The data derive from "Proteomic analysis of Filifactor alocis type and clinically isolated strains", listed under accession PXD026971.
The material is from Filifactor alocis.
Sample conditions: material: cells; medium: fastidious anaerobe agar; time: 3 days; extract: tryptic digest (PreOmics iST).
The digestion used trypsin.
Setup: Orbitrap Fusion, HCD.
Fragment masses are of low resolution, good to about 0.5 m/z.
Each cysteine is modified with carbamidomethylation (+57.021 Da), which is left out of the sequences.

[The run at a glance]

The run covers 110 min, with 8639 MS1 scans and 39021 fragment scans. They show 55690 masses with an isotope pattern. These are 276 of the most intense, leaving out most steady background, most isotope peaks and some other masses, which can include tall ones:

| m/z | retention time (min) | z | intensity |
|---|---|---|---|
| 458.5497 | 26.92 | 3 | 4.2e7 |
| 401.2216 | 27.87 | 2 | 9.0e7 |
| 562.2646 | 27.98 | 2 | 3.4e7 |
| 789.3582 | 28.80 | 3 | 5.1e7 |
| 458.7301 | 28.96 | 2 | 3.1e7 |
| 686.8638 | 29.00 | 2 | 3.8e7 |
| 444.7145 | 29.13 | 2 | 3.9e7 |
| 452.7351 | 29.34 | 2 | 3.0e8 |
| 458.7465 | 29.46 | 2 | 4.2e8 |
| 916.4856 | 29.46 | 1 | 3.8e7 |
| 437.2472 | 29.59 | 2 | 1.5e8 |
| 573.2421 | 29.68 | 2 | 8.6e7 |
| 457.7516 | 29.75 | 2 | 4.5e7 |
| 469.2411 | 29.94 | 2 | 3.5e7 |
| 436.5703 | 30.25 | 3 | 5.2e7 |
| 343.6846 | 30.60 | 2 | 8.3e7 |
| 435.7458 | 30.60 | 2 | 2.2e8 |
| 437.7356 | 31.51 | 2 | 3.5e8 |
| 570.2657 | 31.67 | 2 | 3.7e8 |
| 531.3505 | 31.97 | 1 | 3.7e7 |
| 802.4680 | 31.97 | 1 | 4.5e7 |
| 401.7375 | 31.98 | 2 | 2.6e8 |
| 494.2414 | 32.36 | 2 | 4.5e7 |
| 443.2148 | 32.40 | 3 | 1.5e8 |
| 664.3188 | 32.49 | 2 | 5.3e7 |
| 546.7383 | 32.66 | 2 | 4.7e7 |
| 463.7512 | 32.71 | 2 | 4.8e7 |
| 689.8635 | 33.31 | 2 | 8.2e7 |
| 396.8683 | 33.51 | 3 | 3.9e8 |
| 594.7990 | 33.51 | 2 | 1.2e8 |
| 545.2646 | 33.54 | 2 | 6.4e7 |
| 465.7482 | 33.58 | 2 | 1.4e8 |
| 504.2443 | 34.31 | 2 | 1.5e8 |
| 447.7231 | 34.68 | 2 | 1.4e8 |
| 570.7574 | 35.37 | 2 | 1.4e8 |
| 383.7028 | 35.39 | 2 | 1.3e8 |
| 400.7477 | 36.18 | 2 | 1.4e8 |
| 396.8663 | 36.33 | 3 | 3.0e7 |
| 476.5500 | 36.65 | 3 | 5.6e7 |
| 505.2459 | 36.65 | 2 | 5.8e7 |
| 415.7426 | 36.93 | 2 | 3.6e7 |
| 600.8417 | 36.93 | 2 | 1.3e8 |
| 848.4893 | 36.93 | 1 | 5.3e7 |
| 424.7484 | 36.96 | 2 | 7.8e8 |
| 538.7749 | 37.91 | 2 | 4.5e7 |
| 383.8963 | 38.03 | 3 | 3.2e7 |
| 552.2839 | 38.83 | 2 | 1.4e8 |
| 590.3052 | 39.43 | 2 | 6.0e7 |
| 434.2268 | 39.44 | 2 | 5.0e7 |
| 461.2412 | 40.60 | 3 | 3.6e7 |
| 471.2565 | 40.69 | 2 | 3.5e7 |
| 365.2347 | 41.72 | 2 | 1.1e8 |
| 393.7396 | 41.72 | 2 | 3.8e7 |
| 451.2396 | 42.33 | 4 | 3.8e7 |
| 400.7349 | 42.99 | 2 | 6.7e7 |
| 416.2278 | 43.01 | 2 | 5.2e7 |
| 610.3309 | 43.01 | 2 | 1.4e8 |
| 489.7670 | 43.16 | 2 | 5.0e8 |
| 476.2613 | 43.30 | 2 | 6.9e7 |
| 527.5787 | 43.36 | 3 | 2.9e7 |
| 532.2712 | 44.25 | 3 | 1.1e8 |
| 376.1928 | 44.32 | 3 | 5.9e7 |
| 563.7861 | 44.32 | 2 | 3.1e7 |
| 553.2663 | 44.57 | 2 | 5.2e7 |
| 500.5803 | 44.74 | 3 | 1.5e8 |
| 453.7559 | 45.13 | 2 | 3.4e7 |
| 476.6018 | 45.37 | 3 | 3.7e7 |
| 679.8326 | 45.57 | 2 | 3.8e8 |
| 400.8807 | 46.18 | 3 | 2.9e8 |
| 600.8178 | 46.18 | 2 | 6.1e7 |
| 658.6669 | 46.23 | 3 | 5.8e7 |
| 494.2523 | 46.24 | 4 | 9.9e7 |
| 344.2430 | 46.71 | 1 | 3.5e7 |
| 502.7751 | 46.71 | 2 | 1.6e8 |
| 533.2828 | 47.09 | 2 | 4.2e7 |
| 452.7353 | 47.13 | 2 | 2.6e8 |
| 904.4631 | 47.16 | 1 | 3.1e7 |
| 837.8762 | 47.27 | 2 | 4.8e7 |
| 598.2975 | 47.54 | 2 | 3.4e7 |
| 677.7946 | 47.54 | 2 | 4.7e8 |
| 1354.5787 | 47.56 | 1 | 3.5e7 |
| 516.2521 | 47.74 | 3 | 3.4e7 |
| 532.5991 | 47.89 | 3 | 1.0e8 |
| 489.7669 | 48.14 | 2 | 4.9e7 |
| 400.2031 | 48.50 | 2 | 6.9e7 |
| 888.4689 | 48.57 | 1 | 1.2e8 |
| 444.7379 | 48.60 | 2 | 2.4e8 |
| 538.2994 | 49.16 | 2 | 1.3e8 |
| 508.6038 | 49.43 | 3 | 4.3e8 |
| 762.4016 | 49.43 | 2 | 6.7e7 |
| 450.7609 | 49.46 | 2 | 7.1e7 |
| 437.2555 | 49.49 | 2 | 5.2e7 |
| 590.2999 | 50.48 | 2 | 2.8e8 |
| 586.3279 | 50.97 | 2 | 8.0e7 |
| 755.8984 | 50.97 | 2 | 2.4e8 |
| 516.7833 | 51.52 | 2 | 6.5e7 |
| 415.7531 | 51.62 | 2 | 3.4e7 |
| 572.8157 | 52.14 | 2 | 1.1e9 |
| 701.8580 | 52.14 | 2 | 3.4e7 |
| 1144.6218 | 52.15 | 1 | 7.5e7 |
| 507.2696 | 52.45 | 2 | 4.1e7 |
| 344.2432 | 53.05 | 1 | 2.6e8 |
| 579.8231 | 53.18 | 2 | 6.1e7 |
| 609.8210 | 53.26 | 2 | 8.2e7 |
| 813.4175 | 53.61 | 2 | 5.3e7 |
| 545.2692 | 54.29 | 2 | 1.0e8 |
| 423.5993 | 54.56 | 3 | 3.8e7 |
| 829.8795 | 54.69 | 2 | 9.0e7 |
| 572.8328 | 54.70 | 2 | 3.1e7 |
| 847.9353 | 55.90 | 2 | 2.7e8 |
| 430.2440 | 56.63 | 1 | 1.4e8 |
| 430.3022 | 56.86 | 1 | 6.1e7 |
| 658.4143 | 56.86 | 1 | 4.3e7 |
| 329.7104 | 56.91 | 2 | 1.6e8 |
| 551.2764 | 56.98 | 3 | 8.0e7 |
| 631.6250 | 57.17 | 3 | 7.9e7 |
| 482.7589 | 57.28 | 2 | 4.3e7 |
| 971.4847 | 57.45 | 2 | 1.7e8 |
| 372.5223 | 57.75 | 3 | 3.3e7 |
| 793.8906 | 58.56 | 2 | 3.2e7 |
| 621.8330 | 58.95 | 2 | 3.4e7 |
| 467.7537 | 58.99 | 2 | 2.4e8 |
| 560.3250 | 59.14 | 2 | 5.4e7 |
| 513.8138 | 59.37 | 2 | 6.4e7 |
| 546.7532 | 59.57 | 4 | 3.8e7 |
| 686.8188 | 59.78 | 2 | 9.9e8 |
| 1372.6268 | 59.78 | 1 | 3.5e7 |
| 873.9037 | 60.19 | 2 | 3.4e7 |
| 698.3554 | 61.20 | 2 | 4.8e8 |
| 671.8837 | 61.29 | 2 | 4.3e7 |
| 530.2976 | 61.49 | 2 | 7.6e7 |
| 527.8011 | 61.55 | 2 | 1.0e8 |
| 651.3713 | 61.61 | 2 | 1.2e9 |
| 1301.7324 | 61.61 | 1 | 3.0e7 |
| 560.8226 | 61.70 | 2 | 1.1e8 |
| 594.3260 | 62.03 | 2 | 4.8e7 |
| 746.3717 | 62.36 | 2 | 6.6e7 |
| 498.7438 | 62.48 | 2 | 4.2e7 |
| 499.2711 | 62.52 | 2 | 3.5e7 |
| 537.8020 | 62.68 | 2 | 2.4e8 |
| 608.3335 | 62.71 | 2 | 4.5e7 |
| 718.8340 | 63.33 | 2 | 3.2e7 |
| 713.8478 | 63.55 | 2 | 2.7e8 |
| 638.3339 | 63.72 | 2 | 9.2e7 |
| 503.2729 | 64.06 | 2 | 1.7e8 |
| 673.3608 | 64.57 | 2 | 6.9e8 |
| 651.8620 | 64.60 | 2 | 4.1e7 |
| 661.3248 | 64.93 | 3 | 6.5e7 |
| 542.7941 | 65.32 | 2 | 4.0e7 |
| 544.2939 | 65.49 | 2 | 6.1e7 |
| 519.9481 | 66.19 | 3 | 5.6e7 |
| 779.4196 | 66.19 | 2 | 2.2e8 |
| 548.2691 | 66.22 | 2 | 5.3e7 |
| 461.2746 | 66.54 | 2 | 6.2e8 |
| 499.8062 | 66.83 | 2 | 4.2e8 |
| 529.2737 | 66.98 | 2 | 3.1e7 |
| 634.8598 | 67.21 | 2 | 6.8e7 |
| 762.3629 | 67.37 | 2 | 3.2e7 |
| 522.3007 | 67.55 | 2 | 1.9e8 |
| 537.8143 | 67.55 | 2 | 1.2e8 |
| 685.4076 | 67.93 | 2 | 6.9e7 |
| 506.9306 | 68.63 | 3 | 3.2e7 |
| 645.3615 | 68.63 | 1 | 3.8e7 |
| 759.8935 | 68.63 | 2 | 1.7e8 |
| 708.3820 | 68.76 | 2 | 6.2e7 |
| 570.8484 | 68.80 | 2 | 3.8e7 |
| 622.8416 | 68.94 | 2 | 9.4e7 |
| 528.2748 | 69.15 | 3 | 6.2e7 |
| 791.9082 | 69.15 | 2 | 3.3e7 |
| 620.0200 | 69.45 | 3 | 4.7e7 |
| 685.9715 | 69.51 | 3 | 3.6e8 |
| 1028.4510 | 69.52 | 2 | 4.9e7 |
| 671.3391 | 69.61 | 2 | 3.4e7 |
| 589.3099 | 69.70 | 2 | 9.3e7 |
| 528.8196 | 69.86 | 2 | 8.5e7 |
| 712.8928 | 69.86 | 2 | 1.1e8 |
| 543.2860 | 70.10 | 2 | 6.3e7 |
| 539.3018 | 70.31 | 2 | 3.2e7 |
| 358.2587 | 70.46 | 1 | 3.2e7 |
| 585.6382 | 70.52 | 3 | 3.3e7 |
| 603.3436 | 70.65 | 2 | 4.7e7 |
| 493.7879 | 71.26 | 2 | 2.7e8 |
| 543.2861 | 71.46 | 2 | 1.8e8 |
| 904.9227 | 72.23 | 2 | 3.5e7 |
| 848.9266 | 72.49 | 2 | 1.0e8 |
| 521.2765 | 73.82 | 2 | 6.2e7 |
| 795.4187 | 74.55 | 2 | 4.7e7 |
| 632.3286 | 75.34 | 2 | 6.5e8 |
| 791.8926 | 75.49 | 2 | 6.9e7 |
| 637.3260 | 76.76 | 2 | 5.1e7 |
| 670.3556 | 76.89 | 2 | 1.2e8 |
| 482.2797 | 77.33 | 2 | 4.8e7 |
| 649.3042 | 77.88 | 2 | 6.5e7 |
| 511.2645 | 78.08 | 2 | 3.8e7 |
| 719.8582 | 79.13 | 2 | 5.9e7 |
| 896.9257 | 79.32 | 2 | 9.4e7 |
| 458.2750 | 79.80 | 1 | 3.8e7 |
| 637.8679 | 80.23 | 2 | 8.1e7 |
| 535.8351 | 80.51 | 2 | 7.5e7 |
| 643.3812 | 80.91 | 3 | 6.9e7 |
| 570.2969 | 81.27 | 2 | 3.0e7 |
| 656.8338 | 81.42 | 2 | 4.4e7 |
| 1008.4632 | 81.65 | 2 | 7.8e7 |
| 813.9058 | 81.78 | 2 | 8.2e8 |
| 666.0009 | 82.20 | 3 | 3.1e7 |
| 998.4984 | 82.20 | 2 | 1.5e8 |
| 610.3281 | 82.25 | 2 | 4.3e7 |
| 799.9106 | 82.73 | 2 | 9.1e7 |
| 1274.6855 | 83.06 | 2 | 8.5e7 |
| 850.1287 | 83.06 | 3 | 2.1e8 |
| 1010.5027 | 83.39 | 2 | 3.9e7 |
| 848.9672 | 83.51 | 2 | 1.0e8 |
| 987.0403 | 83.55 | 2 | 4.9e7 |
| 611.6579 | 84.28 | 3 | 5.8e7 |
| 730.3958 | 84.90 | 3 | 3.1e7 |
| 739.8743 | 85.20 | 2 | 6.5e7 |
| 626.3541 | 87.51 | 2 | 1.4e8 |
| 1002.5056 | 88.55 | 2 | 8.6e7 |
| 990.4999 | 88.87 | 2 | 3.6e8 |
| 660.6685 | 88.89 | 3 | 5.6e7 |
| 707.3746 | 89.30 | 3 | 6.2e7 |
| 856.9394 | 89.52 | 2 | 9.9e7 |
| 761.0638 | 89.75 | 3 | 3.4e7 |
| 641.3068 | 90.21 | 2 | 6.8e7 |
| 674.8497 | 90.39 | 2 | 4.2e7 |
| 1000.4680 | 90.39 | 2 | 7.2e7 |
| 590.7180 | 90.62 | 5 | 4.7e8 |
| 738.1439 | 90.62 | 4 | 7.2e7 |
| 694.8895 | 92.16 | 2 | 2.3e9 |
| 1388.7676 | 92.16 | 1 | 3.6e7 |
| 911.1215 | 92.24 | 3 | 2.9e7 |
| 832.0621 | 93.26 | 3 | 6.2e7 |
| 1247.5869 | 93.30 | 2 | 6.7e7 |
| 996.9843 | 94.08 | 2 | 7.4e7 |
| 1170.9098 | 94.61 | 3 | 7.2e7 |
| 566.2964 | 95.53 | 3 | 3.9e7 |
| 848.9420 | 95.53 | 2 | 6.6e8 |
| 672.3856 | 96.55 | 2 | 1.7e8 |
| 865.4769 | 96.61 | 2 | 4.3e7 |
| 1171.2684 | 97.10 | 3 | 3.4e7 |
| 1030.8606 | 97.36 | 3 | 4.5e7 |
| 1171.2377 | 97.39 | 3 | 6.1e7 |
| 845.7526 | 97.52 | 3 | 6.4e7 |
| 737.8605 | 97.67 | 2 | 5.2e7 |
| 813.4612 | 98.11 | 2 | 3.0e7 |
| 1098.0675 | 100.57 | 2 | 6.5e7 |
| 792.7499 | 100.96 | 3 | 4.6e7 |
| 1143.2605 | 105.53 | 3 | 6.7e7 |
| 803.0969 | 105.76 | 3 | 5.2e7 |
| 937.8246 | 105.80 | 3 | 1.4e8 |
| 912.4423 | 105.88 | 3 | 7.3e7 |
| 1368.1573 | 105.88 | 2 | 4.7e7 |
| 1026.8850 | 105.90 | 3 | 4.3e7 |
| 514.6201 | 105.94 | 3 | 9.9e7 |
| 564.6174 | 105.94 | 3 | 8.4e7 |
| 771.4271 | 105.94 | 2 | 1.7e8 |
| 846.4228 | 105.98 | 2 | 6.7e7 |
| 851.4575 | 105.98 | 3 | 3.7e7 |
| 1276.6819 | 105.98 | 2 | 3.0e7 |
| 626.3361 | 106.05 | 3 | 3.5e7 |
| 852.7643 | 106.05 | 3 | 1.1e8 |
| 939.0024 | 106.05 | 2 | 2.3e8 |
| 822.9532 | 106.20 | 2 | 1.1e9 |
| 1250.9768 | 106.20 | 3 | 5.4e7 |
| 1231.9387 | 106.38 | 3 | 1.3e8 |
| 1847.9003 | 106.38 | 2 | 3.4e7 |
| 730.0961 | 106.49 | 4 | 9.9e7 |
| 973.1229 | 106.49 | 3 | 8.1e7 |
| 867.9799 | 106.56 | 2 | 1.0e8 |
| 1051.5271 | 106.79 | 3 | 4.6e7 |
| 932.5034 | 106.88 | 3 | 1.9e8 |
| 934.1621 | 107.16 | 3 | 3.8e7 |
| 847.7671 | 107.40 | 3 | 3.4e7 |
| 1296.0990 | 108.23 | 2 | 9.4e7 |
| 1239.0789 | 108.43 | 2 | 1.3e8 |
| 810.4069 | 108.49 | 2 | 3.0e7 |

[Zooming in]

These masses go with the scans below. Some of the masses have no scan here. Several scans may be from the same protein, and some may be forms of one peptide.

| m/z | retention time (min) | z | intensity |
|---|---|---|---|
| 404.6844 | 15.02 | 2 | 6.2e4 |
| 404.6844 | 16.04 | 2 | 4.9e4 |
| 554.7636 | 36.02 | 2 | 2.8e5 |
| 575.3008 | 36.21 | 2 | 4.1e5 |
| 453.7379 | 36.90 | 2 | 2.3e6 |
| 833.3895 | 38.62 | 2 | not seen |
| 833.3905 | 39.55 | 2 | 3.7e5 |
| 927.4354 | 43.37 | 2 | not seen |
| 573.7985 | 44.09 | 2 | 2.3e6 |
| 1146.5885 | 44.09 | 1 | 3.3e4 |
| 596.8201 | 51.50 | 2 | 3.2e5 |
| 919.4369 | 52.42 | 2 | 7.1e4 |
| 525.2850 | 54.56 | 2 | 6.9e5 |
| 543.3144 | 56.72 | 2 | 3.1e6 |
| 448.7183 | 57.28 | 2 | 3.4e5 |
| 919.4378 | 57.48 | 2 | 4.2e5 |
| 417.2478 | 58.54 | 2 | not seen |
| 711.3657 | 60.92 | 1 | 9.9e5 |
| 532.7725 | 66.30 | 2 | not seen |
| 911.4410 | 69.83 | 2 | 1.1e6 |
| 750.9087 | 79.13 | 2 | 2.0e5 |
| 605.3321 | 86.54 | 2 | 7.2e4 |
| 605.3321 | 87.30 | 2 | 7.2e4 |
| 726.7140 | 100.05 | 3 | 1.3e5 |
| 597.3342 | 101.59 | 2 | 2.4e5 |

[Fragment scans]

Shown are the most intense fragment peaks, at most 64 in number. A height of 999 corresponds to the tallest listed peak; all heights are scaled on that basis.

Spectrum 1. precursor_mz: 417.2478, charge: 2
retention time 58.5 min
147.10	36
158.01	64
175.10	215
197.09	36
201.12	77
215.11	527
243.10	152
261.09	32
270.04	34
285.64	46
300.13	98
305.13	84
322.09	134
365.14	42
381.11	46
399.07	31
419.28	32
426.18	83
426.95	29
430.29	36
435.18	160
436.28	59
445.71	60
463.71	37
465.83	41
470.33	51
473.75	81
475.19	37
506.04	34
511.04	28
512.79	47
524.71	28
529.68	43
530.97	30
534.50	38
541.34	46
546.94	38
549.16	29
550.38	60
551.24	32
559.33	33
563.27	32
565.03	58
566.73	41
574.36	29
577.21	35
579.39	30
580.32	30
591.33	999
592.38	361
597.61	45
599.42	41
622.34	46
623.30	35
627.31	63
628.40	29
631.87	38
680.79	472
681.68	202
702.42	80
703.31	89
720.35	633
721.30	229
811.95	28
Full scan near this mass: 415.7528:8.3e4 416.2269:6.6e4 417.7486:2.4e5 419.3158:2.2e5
Peak annotations:
- y5, 591.33
- y6, 720.35
- a2, 215.11
- y5 isotope, 592.38
- y6 isotope, 721.30
- y1, 175.10
- y3, 435.18
- b2, 243.10
- y2, 322.09
- b3, 300.13
- y6-17, 703.31
- y2-17, 305.13
- y6-18, 702.42
- y1-17, 158.01
- y3 isotope, 436.28
- b4-18, 381.11
Potential peptides:
1. IEGVLFR (99%)
Protein: DAK2 domain fusion protein YloV (HMPREF0389_00868, D6GQ93)

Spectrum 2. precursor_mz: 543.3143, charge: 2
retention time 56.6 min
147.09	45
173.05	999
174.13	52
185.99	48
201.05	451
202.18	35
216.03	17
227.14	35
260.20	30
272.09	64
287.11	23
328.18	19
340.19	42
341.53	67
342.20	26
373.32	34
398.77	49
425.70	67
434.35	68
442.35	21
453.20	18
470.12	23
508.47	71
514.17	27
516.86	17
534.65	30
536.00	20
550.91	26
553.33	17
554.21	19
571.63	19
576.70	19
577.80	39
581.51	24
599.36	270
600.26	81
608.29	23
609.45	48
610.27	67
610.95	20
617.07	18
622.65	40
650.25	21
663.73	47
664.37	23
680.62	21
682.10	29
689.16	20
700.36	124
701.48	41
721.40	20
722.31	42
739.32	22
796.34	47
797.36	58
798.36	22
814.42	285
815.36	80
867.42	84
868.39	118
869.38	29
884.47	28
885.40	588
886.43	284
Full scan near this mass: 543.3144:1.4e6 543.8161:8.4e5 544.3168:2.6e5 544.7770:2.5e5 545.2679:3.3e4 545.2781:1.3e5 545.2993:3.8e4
Peak annotations:
- a2, 173.05
- y8, 885.40
- b2, 201.05
- y7, 814.42
- y8 isotope, 886.43
- y5, 599.36
- y6, 700.36
- y8-17, 868.39
- y8-18, 867.42
- y5 isotope, 600.26
- y7 isotope, 815.36
- b3, 272.09
- y7-17, 797.36
- y7-18, 796.34
- y1, 147.09
- y6 isotope, 701.48
- y3, 373.32
- y2, 260.20
- y8-17 isotope, 869.38
- b5-17, 470.12
Potential peptides:
1. SLANTPELLK (99%)
Protein: DAK2 domain fusion protein YloV (HMPREF0389_00868, D6GQ93)

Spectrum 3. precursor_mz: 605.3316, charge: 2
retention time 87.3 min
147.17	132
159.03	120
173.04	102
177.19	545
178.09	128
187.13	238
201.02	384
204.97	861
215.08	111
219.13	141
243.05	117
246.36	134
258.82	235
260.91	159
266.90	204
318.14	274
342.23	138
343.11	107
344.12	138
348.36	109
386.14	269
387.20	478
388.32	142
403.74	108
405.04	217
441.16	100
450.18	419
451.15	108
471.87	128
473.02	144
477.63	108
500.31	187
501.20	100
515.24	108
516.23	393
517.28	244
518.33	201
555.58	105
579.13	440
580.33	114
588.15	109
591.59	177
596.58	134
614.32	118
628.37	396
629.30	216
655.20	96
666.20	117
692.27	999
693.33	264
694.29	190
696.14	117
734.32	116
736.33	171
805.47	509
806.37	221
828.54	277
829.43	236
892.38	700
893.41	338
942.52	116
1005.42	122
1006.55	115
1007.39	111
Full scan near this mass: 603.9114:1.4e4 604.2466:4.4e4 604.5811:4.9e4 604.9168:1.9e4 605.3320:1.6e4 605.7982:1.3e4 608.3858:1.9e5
Peak annotations:
- y6, 692.27
- b2, 204.97
- y8, 892.38
- a2, 177.19
- y7, 805.47
- b4-18, 387.20
- y5, 579.13
- y4, 450.18
- y8 isotope, 893.41
- b3, 318.14
- y6 isotope, 693.33
- b2-18, 187.13
- y7 isotope, 806.37
- b4, 405.04
- b4-18 isotope, 388.32
- y1, 147.17
- y9, 1005.42
- y4 isotope, 451.15
Potential peptides:
1. GFLSILEGM(+15.99)VK (99%)
Protein: DAK2 domain fusion protein YloV (HMPREF0389_00868, D6GQ93)

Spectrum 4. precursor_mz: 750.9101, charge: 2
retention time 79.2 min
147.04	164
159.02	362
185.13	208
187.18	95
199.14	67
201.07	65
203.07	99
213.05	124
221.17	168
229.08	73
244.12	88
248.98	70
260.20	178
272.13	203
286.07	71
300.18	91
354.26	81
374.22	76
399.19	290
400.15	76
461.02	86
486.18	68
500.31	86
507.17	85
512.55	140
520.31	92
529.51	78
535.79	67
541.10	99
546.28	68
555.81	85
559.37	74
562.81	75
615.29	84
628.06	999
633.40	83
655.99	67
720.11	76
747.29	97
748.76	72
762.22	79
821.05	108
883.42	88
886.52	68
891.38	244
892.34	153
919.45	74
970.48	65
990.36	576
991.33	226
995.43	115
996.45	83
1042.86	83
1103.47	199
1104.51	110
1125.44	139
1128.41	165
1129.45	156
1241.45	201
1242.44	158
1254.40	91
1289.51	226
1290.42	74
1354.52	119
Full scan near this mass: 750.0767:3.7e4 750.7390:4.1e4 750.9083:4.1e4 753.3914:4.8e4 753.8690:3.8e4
Peak annotations: no assignments
Potential peptides: no confident match

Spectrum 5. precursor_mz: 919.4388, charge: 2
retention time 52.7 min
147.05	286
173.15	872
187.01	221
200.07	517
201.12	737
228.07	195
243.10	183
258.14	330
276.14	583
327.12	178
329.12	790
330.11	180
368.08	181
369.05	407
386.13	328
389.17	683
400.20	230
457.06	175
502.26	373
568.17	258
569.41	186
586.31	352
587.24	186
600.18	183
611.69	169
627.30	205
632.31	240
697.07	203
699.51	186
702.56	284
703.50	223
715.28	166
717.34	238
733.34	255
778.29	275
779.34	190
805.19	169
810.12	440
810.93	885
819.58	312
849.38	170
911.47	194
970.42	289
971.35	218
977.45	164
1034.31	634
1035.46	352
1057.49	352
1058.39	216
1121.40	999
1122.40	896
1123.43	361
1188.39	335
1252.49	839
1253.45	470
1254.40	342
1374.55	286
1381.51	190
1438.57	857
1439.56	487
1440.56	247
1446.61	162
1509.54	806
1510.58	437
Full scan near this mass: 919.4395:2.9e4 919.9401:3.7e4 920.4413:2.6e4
Peak annotations:
- y10, 1121.40
- y10 isotope, 1122.40
- a2, 173.15
- y13, 1438.57
- y11, 1252.49
- y14, 1509.54
- b3, 329.12
- b2, 201.12
- y3, 389.17
- y9, 1034.31
- y2, 276.14
- y13 isotope, 1439.56
- y11 isotope, 1253.45
- y14 isotope, 1510.58
- y4, 502.26
- b6, 586.31
- y9 isotope, 1035.46
- y15(2+), 819.58
- y1, 147.05
- b6-18, 568.17
- b7, 717.34
- b4, 400.20
- y12, 1381.51
- b5, 457.06
- y7, 849.38
- y8, 977.45
Potential peptides:
1. TVQAGEMSGQM(+15.99)AEIIEK (99%)
Protein: Bacterial type II secretion system domain protein F (HMPREF0389_00421, D6GS65)

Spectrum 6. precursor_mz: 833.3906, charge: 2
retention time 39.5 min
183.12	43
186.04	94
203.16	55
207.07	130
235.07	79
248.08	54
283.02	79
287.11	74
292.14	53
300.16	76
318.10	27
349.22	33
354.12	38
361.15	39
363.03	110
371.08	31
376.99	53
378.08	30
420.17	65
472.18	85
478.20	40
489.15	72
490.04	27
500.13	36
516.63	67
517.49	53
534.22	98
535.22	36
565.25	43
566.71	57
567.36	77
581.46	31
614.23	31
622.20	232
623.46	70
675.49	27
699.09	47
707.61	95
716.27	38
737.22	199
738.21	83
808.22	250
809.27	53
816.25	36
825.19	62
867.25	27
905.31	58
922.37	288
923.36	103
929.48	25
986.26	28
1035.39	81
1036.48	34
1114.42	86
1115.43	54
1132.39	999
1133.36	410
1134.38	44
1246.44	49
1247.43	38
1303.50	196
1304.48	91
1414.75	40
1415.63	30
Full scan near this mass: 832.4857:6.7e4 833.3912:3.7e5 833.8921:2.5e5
Peak annotations:
- y11, 1132.39
- y11 isotope, 1133.36
- y9, 922.37
- y8, 808.22
- y6, 622.20
- y7, 737.22
- y13, 1303.50
- a2, 207.07
- b3, 363.03
- y9 isotope, 923.36
- b5, 534.22
- y13 isotope, 1304.48
- y11-18, 1114.42
- y7 isotope, 738.21
- y10, 1035.39
- b2, 235.07
- b4, 420.17
- y9-17, 905.31
- y11(2+), 566.71
- y2, 248.08
- y8 isotope, 809.27
- y3, 376.99
- y12, 1246.44
- y5, 565.25
- y4, 478.20
- y12 isotope, 1247.43
- b5 isotope, 535.22
- y10 isotope, 1036.48
- b6-17, 614.23
- b9, 929.48
Potential peptides:
1. AYQGNPINADGSTETK (99%)
Protein: DAK2 domain fusion protein YloV (HMPREF0389_00868, D6GQ93)

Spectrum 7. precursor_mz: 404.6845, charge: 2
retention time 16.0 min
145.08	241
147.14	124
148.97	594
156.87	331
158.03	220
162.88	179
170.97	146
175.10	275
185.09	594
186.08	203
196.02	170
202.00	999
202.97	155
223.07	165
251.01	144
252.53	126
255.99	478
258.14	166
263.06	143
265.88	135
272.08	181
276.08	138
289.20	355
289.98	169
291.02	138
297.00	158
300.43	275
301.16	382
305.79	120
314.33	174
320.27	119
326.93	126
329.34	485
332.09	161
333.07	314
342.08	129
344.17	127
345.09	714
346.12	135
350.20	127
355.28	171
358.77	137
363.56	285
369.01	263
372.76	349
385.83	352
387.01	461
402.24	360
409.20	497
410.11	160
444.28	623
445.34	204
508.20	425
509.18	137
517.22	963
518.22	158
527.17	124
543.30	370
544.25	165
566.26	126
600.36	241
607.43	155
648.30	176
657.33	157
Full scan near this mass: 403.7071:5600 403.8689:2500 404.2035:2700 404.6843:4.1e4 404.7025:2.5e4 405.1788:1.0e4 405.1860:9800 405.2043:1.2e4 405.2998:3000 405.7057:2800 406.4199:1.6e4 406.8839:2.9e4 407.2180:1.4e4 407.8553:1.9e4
Peak annotations:
- y4, 517.22
- y3, 402.24
- y2, 289.20
- y1, 175.10
- b2, 145.08
- y2-17, 272.08
- y4 isotope, 518.22
Potential peptides:
1. SGM(+15.99)DLNR (85%)
Protein: Bacterial type II secretion system domain protein F (HMPREF0389_00421, D6GS65)

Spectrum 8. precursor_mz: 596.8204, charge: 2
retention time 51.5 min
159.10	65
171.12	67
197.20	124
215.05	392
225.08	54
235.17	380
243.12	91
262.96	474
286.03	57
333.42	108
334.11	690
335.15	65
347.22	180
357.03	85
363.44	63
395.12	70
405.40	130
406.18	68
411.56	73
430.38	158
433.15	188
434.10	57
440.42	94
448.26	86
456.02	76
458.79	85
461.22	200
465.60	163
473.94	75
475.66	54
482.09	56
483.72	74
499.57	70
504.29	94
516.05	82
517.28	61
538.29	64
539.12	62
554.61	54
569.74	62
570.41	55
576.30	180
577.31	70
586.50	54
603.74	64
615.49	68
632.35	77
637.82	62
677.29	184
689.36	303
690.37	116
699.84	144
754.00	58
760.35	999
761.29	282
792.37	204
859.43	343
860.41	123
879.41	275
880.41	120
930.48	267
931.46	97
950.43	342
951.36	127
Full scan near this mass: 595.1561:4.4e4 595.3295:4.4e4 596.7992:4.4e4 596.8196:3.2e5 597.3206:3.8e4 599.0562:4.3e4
Peak annotations:
- y7, 760.35
- b3, 334.11
- b2, 262.96
- a2, 235.17
- y8, 859.43
- y6, 689.36
- y7 isotope, 761.29
- y9, 930.48
- y4, 461.22
- b4, 433.15
- y5, 576.30
- y8(2+), 430.38
- y8 isotope, 860.41
- y6 isotope, 690.37
- y9 isotope, 931.46
- b5, 504.29
- y5 isotope, 577.31
- b4 isotope, 434.10
Potential peptides:
1. DFAVALDSARK (99%)
Protein: DAK2 domain fusion protein YloV (HMPREF0389_00868, D6GQ93)

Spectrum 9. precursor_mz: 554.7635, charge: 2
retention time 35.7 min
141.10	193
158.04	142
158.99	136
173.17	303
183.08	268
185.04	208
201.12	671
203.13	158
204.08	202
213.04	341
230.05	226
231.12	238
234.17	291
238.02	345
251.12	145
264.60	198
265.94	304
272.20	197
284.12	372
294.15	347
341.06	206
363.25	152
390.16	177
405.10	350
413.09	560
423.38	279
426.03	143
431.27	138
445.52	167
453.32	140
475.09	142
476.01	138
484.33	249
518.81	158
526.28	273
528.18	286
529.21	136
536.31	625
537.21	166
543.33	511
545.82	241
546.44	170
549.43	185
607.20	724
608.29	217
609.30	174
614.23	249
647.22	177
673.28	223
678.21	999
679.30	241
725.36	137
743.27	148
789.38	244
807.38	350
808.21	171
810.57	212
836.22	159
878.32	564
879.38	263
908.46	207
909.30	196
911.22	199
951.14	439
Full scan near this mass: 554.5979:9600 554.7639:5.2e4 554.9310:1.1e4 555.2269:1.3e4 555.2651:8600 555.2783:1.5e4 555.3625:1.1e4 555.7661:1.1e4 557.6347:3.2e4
Peak annotations:
- y6, 678.21
- y5, 607.20
- y4, 536.31
- y8, 878.32
- b4-18, 413.09
- b3-18, 284.12
- y7, 807.38
- y2, 294.15
- b2-18, 213.04
- y3, 423.38
- y8 isotope, 879.38
- y7-18, 789.38
- p-18(2+), 545.82
- y6 isotope, 679.30
- b2, 231.12
- y5 isotope, 608.29
- y7 isotope, 808.21
- y4 isotope, 537.21
- a2, 203.13
- b4, 431.27
Potential peptides:
1. ETAEAALEM(+15.99)K (99%)
Protein: DAK2 domain fusion protein YloV (HMPREF0389_00868, D6GQ93)

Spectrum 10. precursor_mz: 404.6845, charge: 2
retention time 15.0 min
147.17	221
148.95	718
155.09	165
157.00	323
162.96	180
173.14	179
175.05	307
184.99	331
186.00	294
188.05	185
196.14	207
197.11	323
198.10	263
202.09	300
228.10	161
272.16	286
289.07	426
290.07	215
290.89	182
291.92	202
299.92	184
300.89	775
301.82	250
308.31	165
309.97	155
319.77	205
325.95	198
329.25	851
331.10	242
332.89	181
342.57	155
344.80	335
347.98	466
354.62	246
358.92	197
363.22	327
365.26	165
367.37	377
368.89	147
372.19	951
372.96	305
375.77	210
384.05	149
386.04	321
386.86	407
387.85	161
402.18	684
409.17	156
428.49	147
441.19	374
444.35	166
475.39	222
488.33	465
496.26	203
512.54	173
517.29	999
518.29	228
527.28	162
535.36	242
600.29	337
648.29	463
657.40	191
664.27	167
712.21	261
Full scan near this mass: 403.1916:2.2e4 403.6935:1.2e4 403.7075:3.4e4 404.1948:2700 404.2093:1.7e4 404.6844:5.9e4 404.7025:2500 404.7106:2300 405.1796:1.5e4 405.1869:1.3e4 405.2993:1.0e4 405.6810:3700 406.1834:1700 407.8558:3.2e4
Same precursor as scan 7. Recurring here: scan 7's y1, y2, y3 and y4.
Peak annotations:
- y4, 517.29
- y3, 402.18
- y2, 289.07
- y1-18, 157.00
- y1, 175.05
- y4 isotope, 518.29
- b3, 291.92
- y5, 664.27
Potential peptides:
1. SGM(+15.99)DLNR (85%)
Protein: Bacterial type II secretion system domain protein F (HMPREF0389_00421, D6GS65)

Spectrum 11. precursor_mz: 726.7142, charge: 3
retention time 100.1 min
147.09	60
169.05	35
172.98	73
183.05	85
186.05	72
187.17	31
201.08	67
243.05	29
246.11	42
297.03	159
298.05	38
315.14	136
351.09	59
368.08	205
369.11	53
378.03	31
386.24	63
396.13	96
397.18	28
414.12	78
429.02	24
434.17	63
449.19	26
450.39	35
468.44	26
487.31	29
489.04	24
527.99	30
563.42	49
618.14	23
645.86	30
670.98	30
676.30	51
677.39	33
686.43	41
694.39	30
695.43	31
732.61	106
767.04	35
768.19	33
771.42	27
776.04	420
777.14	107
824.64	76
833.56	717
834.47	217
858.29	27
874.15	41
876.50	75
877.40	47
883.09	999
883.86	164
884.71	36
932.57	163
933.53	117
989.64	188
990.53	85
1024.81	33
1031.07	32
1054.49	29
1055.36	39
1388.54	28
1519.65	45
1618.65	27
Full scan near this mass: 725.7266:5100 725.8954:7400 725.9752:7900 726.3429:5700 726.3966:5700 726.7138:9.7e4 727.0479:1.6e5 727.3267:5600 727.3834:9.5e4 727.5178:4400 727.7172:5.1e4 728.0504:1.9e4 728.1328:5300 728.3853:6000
Peak annotations:
- y17(2+), 883.09
- y16(2+), 833.56
- y15(2+), 776.04
- y9 or y19(2+), 989.64
- y18(2+), 932.57
- b3-18, 297.03
- b3, 315.14
- y14(2+), 732.61
- b4-18, 396.13
- b2-18, 183.05
- b4, 414.12
- y8, 876.50
- b2, 201.08
- y4, 434.17
- y1, 147.09
- y6, 676.30
- y5, 563.42
- y8 isotope, 877.40
- y2, 246.11
- b14-18(2+), 686.43
- y15-18(2+), 767.04
- y7-18, 771.42
Potential peptides:
1. EANVVDSGGRGFLSILEGMVK (99%)
Protein: DAK2 domain fusion protein YloV (HMPREF0389_00868, D6GQ93)

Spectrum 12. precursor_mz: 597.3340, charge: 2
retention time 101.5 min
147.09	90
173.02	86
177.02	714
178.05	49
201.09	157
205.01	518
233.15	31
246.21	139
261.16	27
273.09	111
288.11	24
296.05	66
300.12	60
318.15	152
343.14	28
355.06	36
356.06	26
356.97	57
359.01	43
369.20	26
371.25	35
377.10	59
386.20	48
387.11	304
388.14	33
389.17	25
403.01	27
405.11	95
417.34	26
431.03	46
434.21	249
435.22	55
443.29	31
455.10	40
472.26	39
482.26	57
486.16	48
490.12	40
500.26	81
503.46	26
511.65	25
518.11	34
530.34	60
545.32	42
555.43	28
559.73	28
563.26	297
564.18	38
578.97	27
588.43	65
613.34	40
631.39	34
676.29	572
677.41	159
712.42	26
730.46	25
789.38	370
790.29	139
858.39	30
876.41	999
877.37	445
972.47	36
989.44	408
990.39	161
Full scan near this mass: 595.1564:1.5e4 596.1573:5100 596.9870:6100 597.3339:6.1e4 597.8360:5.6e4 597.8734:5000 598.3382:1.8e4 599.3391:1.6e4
Against scan 3, the neutral mass is about 16.00 Da lighter. The peaks in common include that scan's b2, b3, b4 and y1. Moved by the same mass: that scan's y4 to 434.21, y5 to 563.26, y6 to 676.29, y7 to 789.38, y8 to 876.41.
Peak annotations:
- y8, 876.41
- a2, 177.02
- y6, 676.29
- b2, 205.01
- y8 isotope, 877.37
- y9, 989.44
- y7, 789.38
- b4-18, 387.11
- y5, 563.26
- y4, 434.21
- y9 isotope, 990.39
- y6 isotope, 677.41
- b3, 318.15
- y2, 246.21
- y7 isotope, 790.29
- y5-18(2+), 273.09
- b4, 405.11
- y1, 147.09
- b5-18, 500.26
- b3-18, 300.12
- y4 isotope, 435.22
- b6-18, 613.34
- y5 isotope, 564.18
- y9-17, 972.47
- b6, 631.39
- y8-18, 858.39
Potential peptides:
1. GFLSILEGMVK (99%)
Protein: DAK2 domain fusion protein YloV (HMPREF0389_00868, D6GQ93)

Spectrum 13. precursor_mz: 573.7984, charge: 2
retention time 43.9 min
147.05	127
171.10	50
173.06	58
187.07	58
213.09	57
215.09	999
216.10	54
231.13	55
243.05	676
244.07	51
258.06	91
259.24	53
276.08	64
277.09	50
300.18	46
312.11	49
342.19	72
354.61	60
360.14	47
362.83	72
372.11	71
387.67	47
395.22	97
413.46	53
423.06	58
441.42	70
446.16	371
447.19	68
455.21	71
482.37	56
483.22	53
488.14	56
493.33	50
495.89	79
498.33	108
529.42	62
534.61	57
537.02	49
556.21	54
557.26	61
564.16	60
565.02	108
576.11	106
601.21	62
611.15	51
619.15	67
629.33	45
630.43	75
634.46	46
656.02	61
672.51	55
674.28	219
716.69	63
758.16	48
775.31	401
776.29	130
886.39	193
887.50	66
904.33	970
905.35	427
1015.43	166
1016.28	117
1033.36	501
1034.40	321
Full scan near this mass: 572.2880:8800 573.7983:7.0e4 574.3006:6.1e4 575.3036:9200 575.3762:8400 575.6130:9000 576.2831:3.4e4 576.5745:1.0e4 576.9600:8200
Peak annotations:
- a2, 215.09
- y8, 904.33
- b2, 243.05
- y9, 1033.36
- y8 isotope, 905.35
- y7, 775.31
- y4, 446.16
- y9 isotope, 1034.40
- y6, 674.28
- y8-18, 886.39
- y9-18, 1015.43
- y7 isotope, 776.29
- y1, 147.05
- y9-18 isotope, 1016.28
- p-18(2+), 565.02
- y2-18, 258.06
- b4-18, 455.21
- y4 isotope, 447.19
- y8-18 isotope, 887.50
- y2, 276.08
- y5-18, 557.26
Potential peptides:
1. IEETVEGIEK (99%)
Protein: Bacterial type II secretion system domain protein F (HMPREF0389_00421, D6GS65)

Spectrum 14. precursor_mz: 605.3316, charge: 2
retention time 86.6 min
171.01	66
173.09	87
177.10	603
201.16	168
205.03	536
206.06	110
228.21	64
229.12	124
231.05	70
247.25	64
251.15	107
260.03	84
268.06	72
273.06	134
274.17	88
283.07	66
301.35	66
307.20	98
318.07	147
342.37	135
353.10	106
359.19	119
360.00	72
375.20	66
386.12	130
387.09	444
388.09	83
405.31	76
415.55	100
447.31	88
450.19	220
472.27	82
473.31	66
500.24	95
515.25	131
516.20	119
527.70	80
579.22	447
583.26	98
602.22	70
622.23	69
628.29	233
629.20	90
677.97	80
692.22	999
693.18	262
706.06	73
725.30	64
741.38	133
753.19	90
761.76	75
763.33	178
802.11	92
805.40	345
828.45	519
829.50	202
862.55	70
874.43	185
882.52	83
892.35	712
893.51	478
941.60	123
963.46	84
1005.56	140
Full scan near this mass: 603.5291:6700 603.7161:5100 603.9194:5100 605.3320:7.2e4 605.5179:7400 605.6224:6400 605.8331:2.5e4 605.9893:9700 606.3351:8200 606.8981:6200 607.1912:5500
Same precursor as scan 3. The peaks in common include that scan's b3, b4, y4, y5, y6, y7, y8 and y9.
Peak annotations:
- y6, 692.22
- y8, 892.35
- a2, 177.10
- b2, 205.03
- y8 isotope, 893.51
- y5, 579.22
- b4-18, 387.09
- y7, 805.40
- y6 isotope, 693.18
- y4, 450.19
- y8-18, 874.43
- b3, 318.07
- y9, 1005.56
- y2-17, 229.12
- b5-18, 500.24
- b4-18 isotope, 388.09
- b4, 405.31
- y3-18, 375.20
- y2-18, 228.21
Potential peptides:
1. GFLSILEGM(+15.99)VK (99%)
Protein: DAK2 domain fusion protein YloV (HMPREF0389_00868, D6GQ93)

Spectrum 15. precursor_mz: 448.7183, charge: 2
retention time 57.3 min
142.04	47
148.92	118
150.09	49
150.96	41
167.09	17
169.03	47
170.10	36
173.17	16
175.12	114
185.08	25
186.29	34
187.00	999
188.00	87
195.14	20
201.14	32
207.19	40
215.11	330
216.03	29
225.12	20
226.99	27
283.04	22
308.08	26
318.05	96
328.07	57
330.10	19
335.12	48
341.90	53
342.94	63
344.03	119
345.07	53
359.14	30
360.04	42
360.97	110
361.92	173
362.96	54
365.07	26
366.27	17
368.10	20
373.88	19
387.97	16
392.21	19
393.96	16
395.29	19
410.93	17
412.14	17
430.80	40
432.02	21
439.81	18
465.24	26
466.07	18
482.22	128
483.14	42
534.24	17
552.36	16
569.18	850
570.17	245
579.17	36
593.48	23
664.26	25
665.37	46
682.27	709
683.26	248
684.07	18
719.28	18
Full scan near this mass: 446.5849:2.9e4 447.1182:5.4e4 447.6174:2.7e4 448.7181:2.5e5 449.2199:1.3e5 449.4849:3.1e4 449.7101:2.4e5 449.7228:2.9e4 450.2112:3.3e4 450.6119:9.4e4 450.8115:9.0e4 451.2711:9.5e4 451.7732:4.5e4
Peak annotations:
- a2, 187.00
- y4, 569.18
- y5, 682.27
- b2, 215.11
- y5 isotope, 683.26
- y4 isotope, 570.17
- y3, 482.22
- y1, 175.12
- y2-17, 318.05
- b3, 328.07
- y2, 335.12
- y5-17, 665.37
- y3 isotope, 483.14
- y3-17, 465.24
- y5-18, 664.26
Potential peptides:
1. DVISFCR (99%)
Protein: Bacterial type II secretion system domain protein F (HMPREF0389_00421, D6GS65)

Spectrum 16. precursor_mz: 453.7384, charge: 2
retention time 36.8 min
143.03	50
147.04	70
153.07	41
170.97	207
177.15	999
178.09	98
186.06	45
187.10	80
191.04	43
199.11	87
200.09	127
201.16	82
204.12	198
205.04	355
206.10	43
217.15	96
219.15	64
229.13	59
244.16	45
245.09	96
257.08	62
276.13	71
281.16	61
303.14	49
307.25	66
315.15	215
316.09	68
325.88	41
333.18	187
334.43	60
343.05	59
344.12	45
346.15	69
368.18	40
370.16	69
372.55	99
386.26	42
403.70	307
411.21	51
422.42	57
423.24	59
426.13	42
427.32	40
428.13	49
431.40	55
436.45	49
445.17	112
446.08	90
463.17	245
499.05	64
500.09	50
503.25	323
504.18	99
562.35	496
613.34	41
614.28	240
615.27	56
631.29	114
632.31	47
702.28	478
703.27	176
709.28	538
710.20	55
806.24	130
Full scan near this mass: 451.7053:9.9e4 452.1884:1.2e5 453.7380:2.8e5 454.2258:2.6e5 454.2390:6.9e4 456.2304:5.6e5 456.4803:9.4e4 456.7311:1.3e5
Peak annotations:
- a2, 177.15
- y7, 702.28
- b2, 205.04
- y5, 503.25
- y6-17, 614.28
- y3-18, 315.15
- y2, 204.12
- y3, 333.18
- y6, 631.29
- y5 isotope, 504.18
- y2-17 or b2-18, 187.10
- b3, 276.13
- y1, 147.04
- y6-17 isotope, 615.27
- y4-18, 428.13
- y6 isotope, 632.31
- y2-18, 186.06
- y6-18, 613.34
Potential peptides:
1. GFAQGIEGK (99%)
Protein: DAK2 domain fusion protein YloV (HMPREF0389_00868, D6GQ93)

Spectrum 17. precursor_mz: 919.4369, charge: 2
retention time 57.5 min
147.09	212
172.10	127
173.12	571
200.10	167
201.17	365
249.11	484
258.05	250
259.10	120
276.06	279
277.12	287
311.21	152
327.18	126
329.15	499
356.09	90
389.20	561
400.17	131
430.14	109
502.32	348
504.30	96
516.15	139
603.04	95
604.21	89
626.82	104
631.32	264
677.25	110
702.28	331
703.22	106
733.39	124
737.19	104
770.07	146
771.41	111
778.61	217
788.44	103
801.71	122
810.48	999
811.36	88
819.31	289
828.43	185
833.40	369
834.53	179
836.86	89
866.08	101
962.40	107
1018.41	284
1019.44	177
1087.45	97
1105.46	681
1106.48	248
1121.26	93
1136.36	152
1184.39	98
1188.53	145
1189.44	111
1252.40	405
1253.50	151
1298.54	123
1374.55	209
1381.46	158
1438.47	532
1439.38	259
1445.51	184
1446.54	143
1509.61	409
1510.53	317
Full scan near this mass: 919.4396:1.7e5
The same precursor as scan 5, but 5 min later. A modification may sit on another residue here, which would move the fragments between the two sites. Recurring here: that scan's y2, y3, y4, y11, y12, y13, y14 and y15(2+).
Peak annotations:
- y15-18(2+), 810.48
- y10, 1105.46
- a2, 173.12
- y3, 389.20
- y13, 1438.47
- b3, 329.15
- y14, 1509.61
- y11, 1252.40
- y7, 833.40
- b2, 201.17
- y4, 502.32
- y6, 702.28
- y14 isotope, 1510.53
- y15(2+), 819.31
- y9, 1018.41
- y2, 276.06
- y5, 631.32
- y13 isotope, 1439.38
- y2-18, 258.05
- y10 isotope, 1106.48
- y1, 147.09
- y7 isotope, 834.53
- y9 isotope, 1019.44
- y12, 1381.46
- b3-18, 311.21
- b11, 1136.36
- y11 isotope, 1253.50
- b4, 400.17
- b7, 733.39
- y6 isotope, 703.22
- y11(2+), 626.82
- y10-18, 1087.45
Potential peptides:
1. TVQAGEM(+15.99)SGQMAEIIEK (99%)
Protein: Bacterial type II secretion system domain protein F (HMPREF0389_00421, D6GS65)

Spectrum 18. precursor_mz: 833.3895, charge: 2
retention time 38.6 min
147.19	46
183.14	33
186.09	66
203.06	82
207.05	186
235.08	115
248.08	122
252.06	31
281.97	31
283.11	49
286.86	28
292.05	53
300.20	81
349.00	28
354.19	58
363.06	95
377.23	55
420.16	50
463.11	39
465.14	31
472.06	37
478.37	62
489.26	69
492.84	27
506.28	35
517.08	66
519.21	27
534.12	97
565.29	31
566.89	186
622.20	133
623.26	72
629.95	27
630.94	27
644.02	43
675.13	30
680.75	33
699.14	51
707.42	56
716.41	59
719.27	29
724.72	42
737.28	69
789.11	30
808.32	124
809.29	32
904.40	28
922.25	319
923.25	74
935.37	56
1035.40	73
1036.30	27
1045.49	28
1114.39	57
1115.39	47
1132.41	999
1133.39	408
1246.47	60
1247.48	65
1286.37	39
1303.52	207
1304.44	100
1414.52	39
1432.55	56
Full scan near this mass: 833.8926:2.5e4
The same precursor as scan 6. Shared peaks include scan 6's y7, y8, y9, y10, y11, y11(2+), y12 and y13.
Peak annotations:
- y11, 1132.41
- y11 isotope, 1133.39
- y9, 922.25
- y13, 1303.52
- y11(2+), 566.89
- a2, 207.05
- y6, 622.20
- y8, 808.32
- y2, 248.08
- b2, 235.08
- y13 isotope, 1304.44
- b5, 534.12
- b3, 363.06
- y9 isotope, 923.25
- y10, 1035.40
- y6 isotope, 623.26
- y7, 737.28
- b5-17, 517.08
- y12, 1246.47
- y11-18, 1114.39
- y3, 377.23
- b4, 420.16
- y14-17, 1414.52
- a5, 506.28
- y8 isotope, 809.29
- y5, 565.29
- y7-18, 719.27
- y9-18, 904.40
- y10 isotope, 1036.30
Potential peptides:
1. AYQGNPINADGSTETK (99%)
Protein: DAK2 domain fusion protein YloV (HMPREF0389_00868, D6GQ93)

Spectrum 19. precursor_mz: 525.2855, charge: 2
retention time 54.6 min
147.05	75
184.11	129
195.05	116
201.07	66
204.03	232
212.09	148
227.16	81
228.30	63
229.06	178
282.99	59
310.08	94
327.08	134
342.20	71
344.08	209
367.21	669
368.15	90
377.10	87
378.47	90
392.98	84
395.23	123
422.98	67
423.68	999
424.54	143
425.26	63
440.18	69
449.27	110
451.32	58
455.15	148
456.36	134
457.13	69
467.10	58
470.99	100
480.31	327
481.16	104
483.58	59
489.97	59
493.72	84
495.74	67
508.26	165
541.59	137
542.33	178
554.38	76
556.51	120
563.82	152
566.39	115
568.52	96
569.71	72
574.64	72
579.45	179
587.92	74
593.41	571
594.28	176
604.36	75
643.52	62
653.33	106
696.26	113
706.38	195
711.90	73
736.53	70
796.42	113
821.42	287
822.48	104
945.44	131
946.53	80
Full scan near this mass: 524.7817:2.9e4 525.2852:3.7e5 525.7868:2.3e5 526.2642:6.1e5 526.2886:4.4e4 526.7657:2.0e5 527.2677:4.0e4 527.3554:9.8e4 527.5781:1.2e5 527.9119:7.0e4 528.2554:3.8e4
Peak annotations:
- y3, 367.21
- y5, 593.41
- y4, 480.31
- y7, 821.42
- y2, 204.03
- b3, 344.08
- y6, 706.38
- b2, 229.06
- y5 isotope, 594.28
- b2-17, 212.09
- b3-17, 327.08
- y4 isotope, 481.16
- y7 isotope, 822.48
- y3 isotope, 368.15
- y1, 147.05
- b4, 457.13
- b4-17, 440.18
- a2, 201.07
Potential peptides:
1. NNDILIYGK (99%)
Protein: DUF6630 domain-containing protein (HMPREF0389_00887, D6GQB2)

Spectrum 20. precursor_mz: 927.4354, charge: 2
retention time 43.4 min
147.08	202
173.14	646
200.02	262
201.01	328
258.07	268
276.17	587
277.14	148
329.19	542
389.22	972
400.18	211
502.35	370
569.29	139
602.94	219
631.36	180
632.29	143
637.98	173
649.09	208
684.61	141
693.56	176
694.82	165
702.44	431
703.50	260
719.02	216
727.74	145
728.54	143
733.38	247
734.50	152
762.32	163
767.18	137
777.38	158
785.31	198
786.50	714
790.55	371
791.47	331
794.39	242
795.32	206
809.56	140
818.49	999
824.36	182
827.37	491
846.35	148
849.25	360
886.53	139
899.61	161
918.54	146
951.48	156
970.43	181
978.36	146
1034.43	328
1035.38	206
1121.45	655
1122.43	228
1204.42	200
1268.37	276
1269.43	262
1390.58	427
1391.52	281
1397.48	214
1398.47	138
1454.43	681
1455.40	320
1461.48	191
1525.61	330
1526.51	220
Against scan 5, this peptide measures about 15.99 Da heavier. Recurring here: scan 5's b4, y1, y2, y3, y4, y7, y9 and y10. Shifted by that mass: that scan's b7 to 733.38, y11 to 1268.37, y12 to 1397.48, y13 to 1454.43, y14 to 1525.61.
Peak annotations:
- y3, 389.22
- y13, 1454.43
- y10, 1121.45
- a2, 173.14
- y2, 276.17
- b3, 329.19
- y15(2+), 827.37
- y6, 702.44
- y4, 502.35
- y7, 849.25
- y14, 1525.61
- b2, 201.01
- y9, 1034.43
- y13 isotope, 1455.40
- y11, 1268.37
- y2-18, 258.07
- y11 isotope, 1269.43
- b7, 733.38
- y10 isotope, 1122.43
- y14 isotope, 1526.51
- y12, 1397.48
- b4, 400.18
- y9 isotope, 1035.38
- y1, 147.08
- y5, 631.36
- b7 isotope, 734.50
- p-18(2+), 918.54
- y13(2+), 727.74
- b6-17, 569.29
- y12 isotope, 1398.47
Potential peptides:
1. TVQAGEM(+15.99)SGQM(+15.99)AEIIEK (99%)
Protein: Bacterial type II secretion system domain protein F (HMPREF0389_00421, D6GS65)

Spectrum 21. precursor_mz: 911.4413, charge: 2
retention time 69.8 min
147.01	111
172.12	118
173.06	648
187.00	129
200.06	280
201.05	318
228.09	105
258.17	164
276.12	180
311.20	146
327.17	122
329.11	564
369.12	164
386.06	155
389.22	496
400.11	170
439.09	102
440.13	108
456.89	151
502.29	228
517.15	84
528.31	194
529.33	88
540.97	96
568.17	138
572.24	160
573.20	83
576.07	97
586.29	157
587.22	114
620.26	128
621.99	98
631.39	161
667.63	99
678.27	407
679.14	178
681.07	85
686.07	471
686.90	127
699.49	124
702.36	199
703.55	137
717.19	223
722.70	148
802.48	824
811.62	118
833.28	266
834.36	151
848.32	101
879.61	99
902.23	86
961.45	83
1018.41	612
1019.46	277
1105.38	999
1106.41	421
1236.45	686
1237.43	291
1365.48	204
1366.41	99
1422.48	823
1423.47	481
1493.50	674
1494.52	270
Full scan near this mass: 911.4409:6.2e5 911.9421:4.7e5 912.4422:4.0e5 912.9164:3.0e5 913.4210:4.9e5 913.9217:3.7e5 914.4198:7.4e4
Compared with scan 17, this peptide measures about 15.99 Da lighter. Recurring here: scan 17's y2, y3, y4, y5, y6, y7, y9 and y10. Shifted by that mass: scan 17's b7 to 717.19, y11 to 1236.45, y12 to 1365.48, y13 to 1422.48, y14 to 1493.50.
Peak annotations:
- y10, 1105.38
- y15-18(2+), 802.48
- y13, 1422.48
- y11, 1236.45
- y14, 1493.50
- a2, 173.06
- y9, 1018.41
- b3, 329.11
- y3, 389.22
- y13 isotope, 1423.47
- y10 isotope, 1106.41
- b2, 201.05
- y11 isotope, 1237.43
- y9 isotope, 1019.46
- y14 isotope, 1494.52
- y7, 833.28
- y4, 502.29
- b7, 717.19
- y12, 1365.48
- y6, 702.36
- y2, 276.12
- b4, 400.11
- y5, 631.39
- b6, 586.29
- b5, 456.89
- y7 isotope, 834.36
- b3-18, 311.20
- b6-18, 568.17
- y15(2+), 811.62
- y1, 147.01
- b5-17, 440.13
- b5-18, 439.09
- y12 isotope, 1366.41
- p-18(2+), 902.23
- y8, 961.45
Potential peptides:
1. TVQAGEMSGQMAEIIEK (99%)
Protein: Bacterial type II secretion system domain protein F (HMPREF0389_00421, D6GS65)

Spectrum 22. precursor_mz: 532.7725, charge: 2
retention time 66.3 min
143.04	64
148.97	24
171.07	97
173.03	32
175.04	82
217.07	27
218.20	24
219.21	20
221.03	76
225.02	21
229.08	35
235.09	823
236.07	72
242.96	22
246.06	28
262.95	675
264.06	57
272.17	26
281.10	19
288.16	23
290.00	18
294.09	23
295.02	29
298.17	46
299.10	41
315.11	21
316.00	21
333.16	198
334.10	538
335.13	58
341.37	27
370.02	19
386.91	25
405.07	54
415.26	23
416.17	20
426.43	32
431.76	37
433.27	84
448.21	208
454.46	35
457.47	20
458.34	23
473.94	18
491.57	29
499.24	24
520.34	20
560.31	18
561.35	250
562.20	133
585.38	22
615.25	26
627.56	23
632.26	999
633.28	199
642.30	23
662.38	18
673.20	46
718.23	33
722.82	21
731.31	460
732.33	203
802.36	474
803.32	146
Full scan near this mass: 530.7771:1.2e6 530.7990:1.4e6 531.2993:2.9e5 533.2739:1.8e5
Against scan 8, the neutral mass is about 128.10 Da lighter. The peaks in common include scan 8's b2, b3 and b4. Moved by the same mass: that scan's y4 to 333.16 (y3 here), y5 to 448.21 (y4 here), y6 to 561.35 (y5 here), y7 to 632.26 (y6 here), y8 to 731.31 (y7 here).
Peak annotations:
- y6, 632.26
- a2, 235.09
- b2, 262.95
- b3, 334.10
- y8, 802.36
- y7, 731.31
- y5, 561.35
- y4, 448.21
- b7, 732.33
- y6 isotope, 633.28
- y3, 333.16
- y8 isotope, 803.32
- b4, 433.27
- y1, 175.04
- y2-17, 229.08
- y6-17, 615.25
- b4-18, 415.26
- y3-18, 315.11
Potential peptides:
1. DFAVALDSAR (99%)
Protein: DAK2 domain fusion protein YloV (HMPREF0389_00868, D6GQ93)

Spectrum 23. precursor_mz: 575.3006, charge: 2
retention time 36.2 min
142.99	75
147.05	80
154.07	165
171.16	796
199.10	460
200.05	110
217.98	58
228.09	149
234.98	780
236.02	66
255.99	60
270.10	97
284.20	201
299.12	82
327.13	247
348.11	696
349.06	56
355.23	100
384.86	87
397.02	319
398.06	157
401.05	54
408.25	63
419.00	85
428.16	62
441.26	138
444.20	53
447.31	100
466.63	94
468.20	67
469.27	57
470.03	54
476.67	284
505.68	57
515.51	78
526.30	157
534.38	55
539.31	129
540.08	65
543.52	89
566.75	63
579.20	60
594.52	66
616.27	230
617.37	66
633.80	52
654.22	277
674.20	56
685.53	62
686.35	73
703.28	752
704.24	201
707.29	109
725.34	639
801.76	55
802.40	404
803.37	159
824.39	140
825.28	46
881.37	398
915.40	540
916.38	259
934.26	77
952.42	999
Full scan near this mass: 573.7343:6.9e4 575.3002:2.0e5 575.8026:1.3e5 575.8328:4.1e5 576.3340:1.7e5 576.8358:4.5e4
Peak annotations:
- b2, 234.98
- y7, 703.28
- b3, 348.11
- y9, 915.40
- y8, 802.40
- y9 isotope, 916.38
- y6, 616.27
- y7 isotope, 704.24
- y8 isotope, 803.37
- y1, 147.05
- y7-17, 686.35
- y6 isotope, 617.37
- b2-17, 217.98
Potential peptides:
1. SM(+15.99)LVSGANNLK (99%)
Protein: DAK2 domain fusion protein YloV (HMPREF0389_00868, D6GQ93)

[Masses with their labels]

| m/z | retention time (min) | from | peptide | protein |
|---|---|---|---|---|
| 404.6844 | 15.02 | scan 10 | SGM(+15.99)DLNR | Bacterial type II secretion system domain protein F (D6GS65) |
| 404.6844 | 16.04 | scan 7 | SGM(+15.99)DLNR | Bacterial type II secretion system domain protein F (D6GS65) |
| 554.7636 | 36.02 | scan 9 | ETAEAALEM(+15.99)K | DAK2 domain fusion protein YloV (D6GQ93) |
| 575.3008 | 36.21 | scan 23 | SM(+15.99)LVSGANNLK | DAK2 domain fusion protein YloV (D6GQ93) |
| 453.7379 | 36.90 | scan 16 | GFAQGIEGK | DAK2 domain fusion protein YloV (D6GQ93) |
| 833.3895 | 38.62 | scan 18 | AYQGNPINADGSTETK | DAK2 domain fusion protein YloV (D6GQ93) |
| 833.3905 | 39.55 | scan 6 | AYQGNPINADGSTETK | DAK2 domain fusion protein YloV (D6GQ93) |
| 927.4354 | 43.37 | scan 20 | TVQAGEM(+15.99)SGQM(+15.99)AEIIEK | Bacterial type II secretion system domain protein F (D6GS65) |
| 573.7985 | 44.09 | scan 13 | IEETVEGIEK | Bacterial type II secretion system domain protein F (D6GS65) |
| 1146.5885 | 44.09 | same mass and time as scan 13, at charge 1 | IEETVEGIEK | Bacterial type II secretion system domain protein F (D6GS65) |
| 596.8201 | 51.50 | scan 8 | DFAVALDSARK | DAK2 domain fusion protein YloV (D6GQ93) |
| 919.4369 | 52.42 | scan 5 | TVQAGEMSGQM(+15.99)AEIIEK | Bacterial type II secretion system domain protein F (D6GS65) |
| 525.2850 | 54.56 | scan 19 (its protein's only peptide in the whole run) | NNDILIYGK | DUF6630 domain-containing protein (D6GQB2) (rests on one peptide) |
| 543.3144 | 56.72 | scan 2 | SLANTPELLK | DAK2 domain fusion protein YloV (D6GQ93) |
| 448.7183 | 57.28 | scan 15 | DVISFCR | Bacterial type II secretion system domain protein F (D6GS65) |
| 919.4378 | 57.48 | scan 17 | TVQAGEM(+15.99)SGQMAEIIEK | Bacterial type II secretion system domain protein F (D6GS65) |
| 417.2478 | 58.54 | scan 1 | IEGVLFR | DAK2 domain fusion protein YloV (D6GQ93) |
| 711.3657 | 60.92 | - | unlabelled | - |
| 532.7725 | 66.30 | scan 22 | DFAVALDSAR | DAK2 domain fusion protein YloV (D6GQ93) |
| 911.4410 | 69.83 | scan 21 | TVQAGEMSGQMAEIIEK | Bacterial type II secretion system domain protein F (D6GS65) |
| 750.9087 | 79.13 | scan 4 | unlabelled | - |
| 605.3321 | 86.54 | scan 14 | GFLSILEGM(+15.99)VK | DAK2 domain fusion protein YloV (D6GQ93) |
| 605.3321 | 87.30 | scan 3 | GFLSILEGM(+15.99)VK | DAK2 domain fusion protein YloV (D6GQ93) |
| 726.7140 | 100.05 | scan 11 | EANVVDSGGRGFLSILEGMVK | DAK2 domain fusion protein YloV (D6GQ93) |
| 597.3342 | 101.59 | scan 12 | GFLSILEGMVK | DAK2 domain fusion protein YloV (D6GQ93) |

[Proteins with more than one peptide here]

- Scans 1, 2, 3, 6, 8, 9, 11, 12, 14, 16, 18, 22 and 23: 10 peptides of DAK2 domain fusion protein YloV (HMPREF0389_00868, D6GQ93). These scans cover residues 4-21, 92-100, 107-117, 137-146, 165-174 and 178-214 of its 538 residues.
- Scans 5, 7, 10, 13, 15, 17, 20 and 21: 4 peptides of Bacterial type II secretion system domain protein F (HMPREF0389_00421, D6GS65). These scans cover residues 23-29, 37-43, 92-108 and 264-273 of its 361 residues.